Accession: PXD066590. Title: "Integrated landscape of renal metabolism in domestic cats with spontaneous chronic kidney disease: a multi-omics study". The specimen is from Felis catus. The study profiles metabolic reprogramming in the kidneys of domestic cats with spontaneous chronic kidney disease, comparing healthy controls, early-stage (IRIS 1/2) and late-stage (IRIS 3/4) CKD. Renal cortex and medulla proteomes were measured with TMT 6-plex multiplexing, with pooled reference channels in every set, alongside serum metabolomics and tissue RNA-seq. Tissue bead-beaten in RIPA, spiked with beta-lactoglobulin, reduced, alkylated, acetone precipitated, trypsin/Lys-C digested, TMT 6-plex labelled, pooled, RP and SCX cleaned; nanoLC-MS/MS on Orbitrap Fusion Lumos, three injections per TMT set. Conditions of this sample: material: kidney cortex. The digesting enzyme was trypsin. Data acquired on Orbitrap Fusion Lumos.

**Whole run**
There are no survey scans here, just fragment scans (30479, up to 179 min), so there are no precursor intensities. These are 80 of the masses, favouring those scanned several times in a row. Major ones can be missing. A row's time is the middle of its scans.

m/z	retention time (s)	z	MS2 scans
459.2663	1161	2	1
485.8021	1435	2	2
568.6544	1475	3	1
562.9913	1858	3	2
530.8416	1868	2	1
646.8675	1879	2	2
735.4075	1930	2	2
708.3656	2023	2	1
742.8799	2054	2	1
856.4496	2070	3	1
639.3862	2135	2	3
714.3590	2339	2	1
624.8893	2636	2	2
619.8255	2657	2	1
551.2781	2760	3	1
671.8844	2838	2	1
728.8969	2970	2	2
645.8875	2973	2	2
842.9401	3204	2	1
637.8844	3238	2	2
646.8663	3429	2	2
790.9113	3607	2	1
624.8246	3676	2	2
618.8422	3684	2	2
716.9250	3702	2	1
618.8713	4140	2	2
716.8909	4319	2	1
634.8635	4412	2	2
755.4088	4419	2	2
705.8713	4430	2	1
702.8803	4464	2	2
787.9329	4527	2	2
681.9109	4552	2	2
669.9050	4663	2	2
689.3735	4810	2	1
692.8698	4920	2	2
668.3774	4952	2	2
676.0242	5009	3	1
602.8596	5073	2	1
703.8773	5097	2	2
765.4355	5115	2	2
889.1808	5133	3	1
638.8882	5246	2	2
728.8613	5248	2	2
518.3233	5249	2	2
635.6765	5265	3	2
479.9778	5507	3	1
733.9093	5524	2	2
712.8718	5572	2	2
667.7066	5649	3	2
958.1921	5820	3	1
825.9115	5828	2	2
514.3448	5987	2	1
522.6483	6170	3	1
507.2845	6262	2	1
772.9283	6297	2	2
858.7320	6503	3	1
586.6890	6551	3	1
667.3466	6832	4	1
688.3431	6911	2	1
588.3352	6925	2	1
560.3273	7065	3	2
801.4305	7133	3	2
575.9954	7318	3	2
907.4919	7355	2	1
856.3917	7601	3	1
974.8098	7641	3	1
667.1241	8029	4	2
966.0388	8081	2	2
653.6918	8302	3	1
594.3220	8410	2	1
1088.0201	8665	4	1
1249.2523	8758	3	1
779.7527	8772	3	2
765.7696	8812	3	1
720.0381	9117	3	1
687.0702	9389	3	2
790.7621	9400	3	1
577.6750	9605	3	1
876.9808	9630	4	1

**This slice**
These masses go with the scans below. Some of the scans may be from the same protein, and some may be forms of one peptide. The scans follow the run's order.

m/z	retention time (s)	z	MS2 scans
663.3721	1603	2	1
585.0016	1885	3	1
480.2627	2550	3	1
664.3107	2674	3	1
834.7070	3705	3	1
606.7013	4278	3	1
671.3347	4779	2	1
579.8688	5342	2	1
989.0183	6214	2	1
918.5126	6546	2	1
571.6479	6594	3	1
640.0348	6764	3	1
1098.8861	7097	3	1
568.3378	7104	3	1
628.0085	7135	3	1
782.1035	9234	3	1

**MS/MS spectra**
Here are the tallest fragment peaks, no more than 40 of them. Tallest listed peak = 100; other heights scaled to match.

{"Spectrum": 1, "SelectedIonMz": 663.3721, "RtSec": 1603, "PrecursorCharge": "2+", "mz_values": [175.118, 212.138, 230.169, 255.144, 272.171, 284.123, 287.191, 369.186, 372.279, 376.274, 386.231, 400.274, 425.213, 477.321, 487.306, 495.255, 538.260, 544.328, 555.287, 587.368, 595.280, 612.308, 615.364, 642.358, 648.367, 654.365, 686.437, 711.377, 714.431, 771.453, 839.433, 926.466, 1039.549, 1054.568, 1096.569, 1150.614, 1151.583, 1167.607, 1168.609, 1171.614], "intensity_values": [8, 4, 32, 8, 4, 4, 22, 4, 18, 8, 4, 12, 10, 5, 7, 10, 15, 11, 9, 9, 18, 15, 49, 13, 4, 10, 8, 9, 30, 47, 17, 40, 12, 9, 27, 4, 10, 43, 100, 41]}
Candidate: [TMT6plex]-GISGAVGP[Oxidation]P[Oxidation]GPR 75% / none of these 25%
Source protein: Collagen type XII alpha 1 chain (COL12A1, A0ABI7XGY5), if the peptide is right
Peak labels: 175.118 y1 | 272.171 y2 | 555.287 y5 | 612.308 y6 | 711.377 y7 | 839.433 y9 | 926.466 y10 | 1039.549 y11 | 287.191 b1 | 400.274 b2 | 487.306 b3 | 544.328 b4 | 615.364 b5 | 714.431 b6 | 771.453 b7 | 1054.568 b10 | 255.144 y2-NH3 | 425.213 y4-NH3 | 538.260 y5-NH3 | 595.280 y6-NH3 | 372.279 a2 | 587.368 a5 | 686.437 a6 | 654.365 p-H2O 2+ | 284.123 internal GP[Oxidation]P[Oxidation] | 230.169 whole tag

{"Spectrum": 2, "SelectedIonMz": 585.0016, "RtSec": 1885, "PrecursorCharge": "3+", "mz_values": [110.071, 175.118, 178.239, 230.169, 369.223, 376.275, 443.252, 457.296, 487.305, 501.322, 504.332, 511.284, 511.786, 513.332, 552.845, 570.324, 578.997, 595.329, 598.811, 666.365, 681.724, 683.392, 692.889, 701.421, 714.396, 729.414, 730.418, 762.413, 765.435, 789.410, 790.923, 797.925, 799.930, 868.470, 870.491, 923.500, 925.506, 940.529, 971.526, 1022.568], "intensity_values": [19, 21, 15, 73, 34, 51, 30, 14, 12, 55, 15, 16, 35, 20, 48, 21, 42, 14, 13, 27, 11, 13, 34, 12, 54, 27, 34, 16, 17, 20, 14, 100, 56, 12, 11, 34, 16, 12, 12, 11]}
Candidate: [TMT6plex]-GLGEQVGTVASRPPR 99%
Source protein: LRR binding FLII interacting protein 1 (LRRFIP1, A0ABI7WZS2)
Peak labels: 175.118 y1 | 369.223 y3 | 683.392 y6 | 940.529 y9 | 457.296 b3 | 714.396 b5 | 870.491 b7 | 971.526 b8 | 692.889 b12 2+ | 595.329 y5-NH3 | 666.365 y6-NH3 | 765.435 y7-NH3 | 923.500 y9-NH3 | 1022.568 y10-NH3 | 511.786 y10-NH3 2+ | 578.997 p-H2O 3+ | 230.169 whole tag

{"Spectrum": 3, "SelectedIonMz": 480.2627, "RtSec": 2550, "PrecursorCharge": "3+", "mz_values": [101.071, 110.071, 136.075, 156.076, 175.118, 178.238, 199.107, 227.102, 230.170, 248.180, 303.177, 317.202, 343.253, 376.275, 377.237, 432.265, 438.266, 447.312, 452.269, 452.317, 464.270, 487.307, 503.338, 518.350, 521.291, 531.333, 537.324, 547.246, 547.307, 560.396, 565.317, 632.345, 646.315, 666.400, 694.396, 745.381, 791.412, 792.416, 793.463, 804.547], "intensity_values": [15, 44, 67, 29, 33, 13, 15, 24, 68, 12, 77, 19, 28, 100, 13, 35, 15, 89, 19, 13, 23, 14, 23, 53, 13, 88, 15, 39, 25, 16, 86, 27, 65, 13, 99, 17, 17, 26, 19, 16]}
Candidate: [TMT6plex]-TTVYVVEDQR 99%
Source protein: Cysteine-rich and transmembrane domain-containing protein 1 (CYSTM1, A0ABI7ZX04)
Peak labels: 175.118 y1 | 303.177 y2 | 547.246 y4 | 646.315 y5 | 745.381 y6 | 432.265 b2 | 531.333 b3 | 694.396 b4 | 793.463 b5 | 503.338 a3 | 666.400 a4 | 101.071 immonium Q | 136.075 immonium Y | 230.170 whole tag

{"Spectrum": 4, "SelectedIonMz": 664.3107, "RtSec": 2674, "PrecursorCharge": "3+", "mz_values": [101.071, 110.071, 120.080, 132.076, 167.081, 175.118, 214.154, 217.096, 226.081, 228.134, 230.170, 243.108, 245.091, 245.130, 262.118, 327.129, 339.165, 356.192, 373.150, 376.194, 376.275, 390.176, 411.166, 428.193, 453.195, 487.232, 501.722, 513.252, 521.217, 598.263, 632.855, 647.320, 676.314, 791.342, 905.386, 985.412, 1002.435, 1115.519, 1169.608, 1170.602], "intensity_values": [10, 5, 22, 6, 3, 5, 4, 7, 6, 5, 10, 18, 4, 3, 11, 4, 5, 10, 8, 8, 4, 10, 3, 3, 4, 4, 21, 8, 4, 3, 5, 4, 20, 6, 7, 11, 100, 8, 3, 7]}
Candidate: FNQMLNQIPNDYHSNR 99%
Source protein: Collagen type XII alpha 1 chain (COL12A1, A0ABI7XGY5)
Peak labels: 175.118 y1 | 376.194 y3 | 513.252 y4 | 676.314 y5 | 791.342 y6 | 905.386 y7 | 453.195 y7 2+ | 1002.435 y8 | 501.722 y8 2+ | 1115.519 y9 | 262.118 b2 | 390.176 b3 | 521.217 b4 | 985.412 y8-NH3 | 245.091 b2-NH3 | 373.150 b3-NH3 | 228.134 internal LN | 243.108 internal NQ | 245.130 internal ML | 327.129 internal PND | 356.192 internal LNQ | 487.232 internal NQML | 101.071 immonium Q | 110.071 immonium H | 120.080 immonium F

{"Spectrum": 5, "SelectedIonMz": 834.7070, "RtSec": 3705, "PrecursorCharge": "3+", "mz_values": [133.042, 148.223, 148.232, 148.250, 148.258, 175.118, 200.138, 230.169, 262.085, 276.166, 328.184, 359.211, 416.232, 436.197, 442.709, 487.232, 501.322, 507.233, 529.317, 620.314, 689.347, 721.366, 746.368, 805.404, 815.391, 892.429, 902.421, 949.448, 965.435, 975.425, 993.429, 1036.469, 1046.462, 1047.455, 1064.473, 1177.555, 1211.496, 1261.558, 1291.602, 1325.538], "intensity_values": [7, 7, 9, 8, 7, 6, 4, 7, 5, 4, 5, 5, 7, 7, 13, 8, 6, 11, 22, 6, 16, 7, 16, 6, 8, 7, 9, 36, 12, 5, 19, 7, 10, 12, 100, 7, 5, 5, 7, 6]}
Candidate: [TMT6plex]-EGIC[Carbamidomethyl]GSC[Carbamidomethyl]AM[Oxidation]NIN[Deamidated]GGNTLAC[Carbamidomethyl]TR 40% / none of these 60%
Source protein: Succinate dehydrogenase [ubiquinone] iron-sulfur subunit, mitochondrial (SDHB, A0ABI7ZAK4), if the peptide is right
Peak labels: 175.118 y1 | 276.166 y2 | 436.197 y3 | 507.233 y4 | 620.314 y5 | 721.366 y6 | 892.429 y8 | 949.448 y9 | 1177.555 y11 | 1291.602 y12 | 359.211 b1 | 416.232 b2 | 529.317 b3 | 689.347 b4 | 746.368 b5 | 993.429 b7 | 1064.473 b8 | 1211.496 b9 | 1325.538 b10 | 1047.455 y10-NH3 | 815.391 b6-H2O | 975.425 b7-H2O | 1046.462 b8-H2O | 501.322 a3 | 965.435 a7 | 1036.469 a8 | 262.085 internal M[Oxidation]N | 133.042 immonium C(cam) | 230.169 whole tag

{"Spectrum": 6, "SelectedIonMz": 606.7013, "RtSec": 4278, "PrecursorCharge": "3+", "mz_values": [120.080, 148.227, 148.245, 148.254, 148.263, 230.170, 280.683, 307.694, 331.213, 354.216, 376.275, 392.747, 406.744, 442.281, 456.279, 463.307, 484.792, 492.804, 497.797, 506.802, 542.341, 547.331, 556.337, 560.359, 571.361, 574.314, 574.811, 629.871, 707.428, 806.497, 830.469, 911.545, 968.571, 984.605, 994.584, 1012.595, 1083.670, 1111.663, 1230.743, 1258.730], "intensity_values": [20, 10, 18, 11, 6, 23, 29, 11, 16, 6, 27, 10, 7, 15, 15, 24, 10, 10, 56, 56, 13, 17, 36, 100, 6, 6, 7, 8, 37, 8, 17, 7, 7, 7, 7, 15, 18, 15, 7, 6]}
Candidate: [TMT6plex]-RVEPTVTVFPSK[TMT6plex] 99%
Source protein: MHC class II antigen beta chain (Feca-DRB, C6ZK80)
Peak labels: 376.275 y1 | 463.307 y2 | 560.359 y3 | 280.683 y3 2+ | 707.428 y4 | 354.216 y4 2+ | 806.497 y5 | 307.694 b3 2+ | 406.744 b5 2+ | 911.545 b6 | 456.279 b6 2+ | 1012.595 b7 | 506.802 b7 2+ | 1111.663 b8 | 556.337 b8 2+ | 1258.730 b9 | 629.871 b9 2+ | 994.584 b7-H2O | 497.797 b7-H2O 2+ | 547.331 b8-H2O 2+ | 984.605 a7 | 1083.670 a8 | 1230.743 a9 | 120.080 immonium F | 230.170 whole tag

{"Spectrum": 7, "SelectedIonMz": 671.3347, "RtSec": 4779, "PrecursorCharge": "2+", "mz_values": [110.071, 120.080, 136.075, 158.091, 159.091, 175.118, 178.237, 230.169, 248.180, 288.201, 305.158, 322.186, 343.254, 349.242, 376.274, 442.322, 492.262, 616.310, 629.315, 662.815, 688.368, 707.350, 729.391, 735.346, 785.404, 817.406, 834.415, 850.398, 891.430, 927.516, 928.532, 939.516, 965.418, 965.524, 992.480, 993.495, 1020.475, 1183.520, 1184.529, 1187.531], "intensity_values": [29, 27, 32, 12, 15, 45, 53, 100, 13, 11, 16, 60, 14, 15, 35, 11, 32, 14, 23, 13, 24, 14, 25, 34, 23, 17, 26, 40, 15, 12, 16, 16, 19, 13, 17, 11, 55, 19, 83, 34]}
Candidate: [TMT6plex]-FDNEVGEFR 99%
Source protein: a variant or close relative of MHC class II antigen beta chain (Feca-DRB, C6ZK80)
Peak labels: 175.118 y1 | 322.186 y2 | 850.398 y7 | 965.418 y8 | 492.262 b2 | 735.346 b4 | 834.415 b5 | 891.430 b6 | 1020.475 b7 | 158.091 y1-NH3 | 305.158 y2-NH3 | 349.242 a1 | 707.350 a4 | 992.480 a7 | 662.815 p-NH3 2+ | 120.080 immonium F | 230.169 whole tag

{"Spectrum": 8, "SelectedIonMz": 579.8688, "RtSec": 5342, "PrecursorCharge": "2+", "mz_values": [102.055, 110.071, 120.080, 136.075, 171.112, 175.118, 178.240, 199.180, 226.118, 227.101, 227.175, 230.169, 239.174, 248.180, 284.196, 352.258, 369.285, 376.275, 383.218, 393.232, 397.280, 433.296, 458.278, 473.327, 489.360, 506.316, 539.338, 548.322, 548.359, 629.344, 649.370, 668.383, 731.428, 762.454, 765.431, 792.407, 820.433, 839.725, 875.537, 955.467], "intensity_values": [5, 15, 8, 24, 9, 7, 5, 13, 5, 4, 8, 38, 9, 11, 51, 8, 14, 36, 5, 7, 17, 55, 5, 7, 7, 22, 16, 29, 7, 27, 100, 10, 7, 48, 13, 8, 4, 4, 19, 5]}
Candidate: VAIIITDGK[TMT6plex] 99%
Source protein: Collagen type XII alpha 1 chain (COL12A1, A0ABI7XGY5)
Peak labels: 376.275 y1 | 433.296 y2 | 548.322 y3 | 649.370 y4 | 762.454 y5 | 875.537 y6 | 171.112 b2 | 284.196 b3 | 397.280 b4 | 369.285 a4 | 199.180 internal II-CO | 227.175 internal II | 230.169 whole tag

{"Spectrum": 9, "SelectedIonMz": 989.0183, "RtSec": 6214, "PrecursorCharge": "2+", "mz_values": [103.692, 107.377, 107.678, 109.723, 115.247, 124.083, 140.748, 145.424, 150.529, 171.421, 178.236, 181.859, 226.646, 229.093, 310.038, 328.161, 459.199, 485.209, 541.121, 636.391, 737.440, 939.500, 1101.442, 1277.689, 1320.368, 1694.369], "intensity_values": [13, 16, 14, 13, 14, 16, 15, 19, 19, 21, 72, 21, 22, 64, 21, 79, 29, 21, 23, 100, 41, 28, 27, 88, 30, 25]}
Candidate: NNVMLQPLQSDTPYK[TMT6plex] 99%
Source protein: Collagen type XII alpha 1 chain (COL12A1, A0ABI7XGY5)
Peak labels: 636.391 y3 | 737.440 y4 | 939.500 y6 | 1277.689 y9 | 229.093 b2 | 328.161 b3 | 459.199 b4

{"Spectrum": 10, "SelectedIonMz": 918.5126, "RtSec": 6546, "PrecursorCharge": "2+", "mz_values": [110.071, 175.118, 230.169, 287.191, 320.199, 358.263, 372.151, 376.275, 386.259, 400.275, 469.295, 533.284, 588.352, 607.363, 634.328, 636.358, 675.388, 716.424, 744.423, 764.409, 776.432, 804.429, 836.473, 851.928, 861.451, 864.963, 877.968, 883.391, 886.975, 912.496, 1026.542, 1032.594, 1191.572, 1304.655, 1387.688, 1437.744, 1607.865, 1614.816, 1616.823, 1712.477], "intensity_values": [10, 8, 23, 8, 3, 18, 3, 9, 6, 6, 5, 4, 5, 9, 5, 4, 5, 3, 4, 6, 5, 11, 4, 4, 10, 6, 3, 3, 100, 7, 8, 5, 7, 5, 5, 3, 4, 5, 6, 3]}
Candidate: [TMT6plex]-GLTSSEPVSIMEK[TMT6plex] 99%
Source protein: Collagen type XII alpha 1 chain (COL12A1, A0ABI7XGY5)
Peak labels: 376.275 y1 | 636.358 y3 | 836.473 y5 | 1032.594 y7 | 287.191 b1 | 400.275 b2 | 588.352 b4 | 675.388 b5 | 804.429 b6 | 358.263 y1-H2O | 776.432 a6 | 230.169 whole tag

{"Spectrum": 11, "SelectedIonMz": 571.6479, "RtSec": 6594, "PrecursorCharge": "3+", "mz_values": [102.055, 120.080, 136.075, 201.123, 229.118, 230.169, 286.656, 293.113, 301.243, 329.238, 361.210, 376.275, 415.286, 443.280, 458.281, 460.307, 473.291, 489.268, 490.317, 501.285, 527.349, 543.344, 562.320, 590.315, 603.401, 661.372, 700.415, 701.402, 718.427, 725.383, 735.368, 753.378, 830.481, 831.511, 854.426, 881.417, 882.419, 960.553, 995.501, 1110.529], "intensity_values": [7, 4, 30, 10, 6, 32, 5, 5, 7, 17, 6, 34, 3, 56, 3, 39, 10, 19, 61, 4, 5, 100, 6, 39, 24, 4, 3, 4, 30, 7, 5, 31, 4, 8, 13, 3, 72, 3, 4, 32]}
Candidate: [TMT6plex]-MQTYEIDLNK[TMT6plex] 99%
Source protein: Succinate dehydrogenase [ubiquinone] iron-sulfur subunit, mitochondrial (SDHB, A0ABI7ZAK4)
Peak labels: 376.275 y1 | 490.317 y2 | 603.401 y3 | 718.427 y4 | 831.511 y5 | 960.553 y6 | 361.210 b1 | 489.268 b2 | 590.315 b3 | 753.378 b4 | 882.419 b5 | 995.501 b6 | 1110.529 b7 | 473.291 y2-NH3 | 700.415 y4-H2O | 701.402 y4-NH3 | 735.368 b4-H2O | 725.383 a4 | 854.426 a5 | 201.123 internal ID-CO | 229.118 internal ID | 293.113 internal YE | 102.055 immonium E | 136.075 immonium Y | 230.169 whole tag

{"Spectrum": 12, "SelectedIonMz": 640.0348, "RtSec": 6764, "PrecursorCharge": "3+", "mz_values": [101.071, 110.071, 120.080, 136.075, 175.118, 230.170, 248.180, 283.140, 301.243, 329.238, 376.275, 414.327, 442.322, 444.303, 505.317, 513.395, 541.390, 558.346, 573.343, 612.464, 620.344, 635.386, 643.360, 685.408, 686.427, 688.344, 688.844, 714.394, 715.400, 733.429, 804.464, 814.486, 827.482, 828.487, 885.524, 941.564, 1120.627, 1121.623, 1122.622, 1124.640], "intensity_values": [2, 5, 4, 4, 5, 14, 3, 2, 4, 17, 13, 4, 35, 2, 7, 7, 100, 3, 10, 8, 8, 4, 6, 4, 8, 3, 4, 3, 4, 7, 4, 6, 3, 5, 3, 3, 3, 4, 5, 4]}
Candidate: [TMT6plex]-TIEIQATQALDEK[TMT6plex] 99%
Source protein: Leucine zipper transcription factor-like protein 1 (LZTFL1, A0ABI7ZAG7)
Peak labels: 376.275 y1 | 505.317 y2 | 620.344 y3 | 733.429 y4 | 804.464 y5 | 444.303 b2 | 573.343 b3 | 686.427 b4 | 814.486 b5 | 885.524 b6 | 101.071 immonium Q | 230.170 whole tag
Likely co-fragmented peptide: [TMT6plex]-GGIADALLYR/2 at m/z 639.37, with 175.118 y1 | 635.386 y5 | 643.360 b5 | 714.394 b6 | 827.482 b7

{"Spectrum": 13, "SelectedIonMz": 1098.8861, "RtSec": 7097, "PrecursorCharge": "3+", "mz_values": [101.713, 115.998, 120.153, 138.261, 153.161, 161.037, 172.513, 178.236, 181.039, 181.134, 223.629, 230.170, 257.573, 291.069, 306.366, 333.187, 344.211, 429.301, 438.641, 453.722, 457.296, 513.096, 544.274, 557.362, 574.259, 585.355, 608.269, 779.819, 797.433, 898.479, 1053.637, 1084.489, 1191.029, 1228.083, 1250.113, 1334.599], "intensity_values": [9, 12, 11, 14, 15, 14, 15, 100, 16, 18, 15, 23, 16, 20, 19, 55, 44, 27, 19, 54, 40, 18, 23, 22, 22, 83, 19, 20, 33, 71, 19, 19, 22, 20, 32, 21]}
Candidate: [TMT6plex]-NLQPDTPYTVTVVPVYAEGDGGRTSDTGR 90%
Source protein: Collagen type XII alpha 1 chain (COL12A1, A0ABI7XGY5)
Peak labels: 333.187 y3 | 453.722 y9 2+ | 344.211 b1 | 457.296 b2 | 585.355 b3 | 797.433 b5 | 898.479 b6 | 429.301 a2 | 557.362 a3 | 230.170 whole tag

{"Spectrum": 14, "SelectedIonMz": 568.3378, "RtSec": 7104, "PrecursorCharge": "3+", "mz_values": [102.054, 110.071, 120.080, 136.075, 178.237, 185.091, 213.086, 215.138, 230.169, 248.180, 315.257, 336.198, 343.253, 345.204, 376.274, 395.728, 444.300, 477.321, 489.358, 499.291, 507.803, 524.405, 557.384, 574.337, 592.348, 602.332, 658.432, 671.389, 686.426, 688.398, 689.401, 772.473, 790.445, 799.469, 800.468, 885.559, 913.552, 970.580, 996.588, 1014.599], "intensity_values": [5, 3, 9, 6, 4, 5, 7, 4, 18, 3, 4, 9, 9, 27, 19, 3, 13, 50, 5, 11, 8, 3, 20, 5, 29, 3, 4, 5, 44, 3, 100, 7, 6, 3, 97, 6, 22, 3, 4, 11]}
Candidate: [TMT6plex]-ITLENLTPDTK[TMT6plex] 99%
Source protein: Collagen type XII alpha 1 chain (COL12A1, A0ABI7XGY5)
Peak labels: 376.274 y1 | 477.321 y2 | 592.348 y3 | 689.401 y4 | 345.204 y4 2+ | 790.445 y5 | 395.728 y5 2+ | 343.253 b1 | 444.300 b2 | 557.384 b3 | 686.426 b4 | 800.468 b5 | 913.552 b6 | 1014.599 b7 | 574.337 y3-H2O | 671.389 y4-H2O | 336.198 y4-H2O 2+ | 996.588 b7-H2O | 315.257 a1 | 658.432 a4 | 772.473 a5 | 885.559 a6 | 185.091 internal PD-CO | 213.086 internal PD | 215.138 internal TL | 102.054 immonium E | 230.169 whole tag

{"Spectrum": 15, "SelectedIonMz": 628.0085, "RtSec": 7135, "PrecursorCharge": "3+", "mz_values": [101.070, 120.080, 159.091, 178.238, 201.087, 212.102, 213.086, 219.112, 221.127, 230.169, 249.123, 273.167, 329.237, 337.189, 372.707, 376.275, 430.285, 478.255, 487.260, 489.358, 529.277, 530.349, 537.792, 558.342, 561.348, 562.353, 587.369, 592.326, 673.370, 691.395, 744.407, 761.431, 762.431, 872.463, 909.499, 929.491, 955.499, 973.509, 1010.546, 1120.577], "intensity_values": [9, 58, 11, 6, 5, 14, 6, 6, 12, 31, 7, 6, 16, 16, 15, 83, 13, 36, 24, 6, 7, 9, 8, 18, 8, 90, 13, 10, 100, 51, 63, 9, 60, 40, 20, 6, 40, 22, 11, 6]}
Candidate: [TMT6plex]-VTQDAQTFAEWK[TMT6plex] 99%
Source protein: Alpha-galactosidase (NAGA, A0ABI7ZHI5)
Peak labels: 376.275 y1 | 562.353 y2 | 691.395 y3 | 762.431 y4 | 909.499 y5 | 1010.546 y6 | 329.237 b1 | 430.285 b2 | 558.342 b3 | 673.370 b4 | 744.407 b5 | 872.463 b6 | 973.509 b7 | 1120.577 b8 | 273.167 y2-NH3 2+ | 955.499 b7-H2O | 530.349 a3 | 201.087 internal AE | 219.112 internal FA | 221.127 internal TF-CO | 249.123 internal TF | 101.070 immonium Q | 120.080 immonium F | 159.091 immonium W | 230.169 whole tag

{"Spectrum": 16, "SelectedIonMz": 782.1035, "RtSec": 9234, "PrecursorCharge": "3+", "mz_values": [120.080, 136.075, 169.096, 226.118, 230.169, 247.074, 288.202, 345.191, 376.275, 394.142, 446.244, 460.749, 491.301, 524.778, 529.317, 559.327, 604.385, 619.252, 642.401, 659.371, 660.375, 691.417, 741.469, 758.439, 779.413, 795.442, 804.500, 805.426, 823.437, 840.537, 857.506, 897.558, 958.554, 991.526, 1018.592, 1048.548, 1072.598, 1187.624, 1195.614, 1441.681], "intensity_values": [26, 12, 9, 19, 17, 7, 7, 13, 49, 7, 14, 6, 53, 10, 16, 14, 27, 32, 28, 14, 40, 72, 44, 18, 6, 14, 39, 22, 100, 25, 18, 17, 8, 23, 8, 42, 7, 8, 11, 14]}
Candidate: [TMT6plex]-LGELVVGPYDNTVVLEELR 99%
Source protein: Collagen type XII alpha 1 chain (COL12A1, A0ABI7XGY5)
Peak labels: 288.202 y2 | 659.371 y5 | 758.439 y6 | 857.506 y7 | 958.554 y8 | 1072.598 y9 | 1187.624 y10 | 529.317 b3 | 642.401 b4 | 741.469 b5 | 840.537 b6 | 897.558 b7 | 136.075 immonium Y | 230.169 whole tag
Likely co-fragmented peptide: [TMT6plex]-TDITYPAGFMDVISIDK[TMT6plex]/3 at m/z 782.09, with 376.275 y1 | 446.244 b2 | 491.301 y2 | 559.327 b3 | 604.385 y3 | 660.375 b4 | 691.417 y4 | 804.500 y5 | 823.437 b5 | 991.526 b7 | 1018.592 y7 | 1048.548 b8 | 1195.614 b9 | 1441.681 b11

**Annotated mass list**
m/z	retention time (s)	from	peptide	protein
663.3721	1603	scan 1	[TMT6plex]-GISGAVGP[Oxidation]P[Oxidation]GPR (uncertain)	COL12A1, if the peptide is right
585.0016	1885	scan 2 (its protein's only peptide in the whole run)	[TMT6plex]-GLGEQVGTVASRPPR	LRRFIP1 (rests on one peptide)
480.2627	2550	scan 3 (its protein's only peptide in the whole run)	[TMT6plex]-TTVYVVEDQR	CYSTM1 (rests on one peptide)
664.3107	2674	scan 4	FNQMLNQIPNDYHSNR	COL12A1
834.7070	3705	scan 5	[TMT6plex]-EGIC[Carbamidomethyl]GSC[Carbamidomethyl]AM[Oxidation]NIN[Deamidated]GGNTLAC[Carbamidomethyl]TR (only a guess)	SDHB, if the peptide is right
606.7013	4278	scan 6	[TMT6plex]-RVEPTVTVFPSK[TMT6plex]	Feca-DRB
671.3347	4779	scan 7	[TMT6plex]-FDNEVGEFR	a variant or close relative of Feca-DRB
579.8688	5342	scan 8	VAIIITDGK[TMT6plex]	COL12A1
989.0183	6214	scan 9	NNVMLQPLQSDTPYK[TMT6plex]	COL12A1
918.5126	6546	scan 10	[TMT6plex]-GLTSSEPVSIMEK[TMT6plex]	COL12A1
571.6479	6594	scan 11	[TMT6plex]-MQTYEIDLNK[TMT6plex]	SDHB
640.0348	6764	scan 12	[TMT6plex]-TIEIQATQALDEK[TMT6plex]	LZTFL1
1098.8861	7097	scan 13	[TMT6plex]-NLQPDTPYTVTVVPVYAEGDGGRTSDTGR	COL12A1
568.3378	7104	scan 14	[TMT6plex]-ITLENLTPDTK[TMT6plex]	COL12A1
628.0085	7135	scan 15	[TMT6plex]-VTQDAQTFAEWK[TMT6plex]	NAGA
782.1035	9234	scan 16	[TMT6plex]-LGELVVGPYDNTVVLEELR	COL12A1

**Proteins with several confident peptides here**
- Scans 4, 8, 9, 10, 13, 14 and 16: 7 peptides of Collagen type XII alpha 1 chain (COL12A1, A0ABI7XGY5). These scans cover residues 244-252, 409-421, 777-787, 1130-1148, 1901-1929, 2077-2091 and 2922-2937 of its 3062 residues. Scan 1 may belong here too.
- Scans 6 and 7: 2 peptides of MHC class II antigen beta chain (Feca-DRB, C6ZK80) or of its close relatives.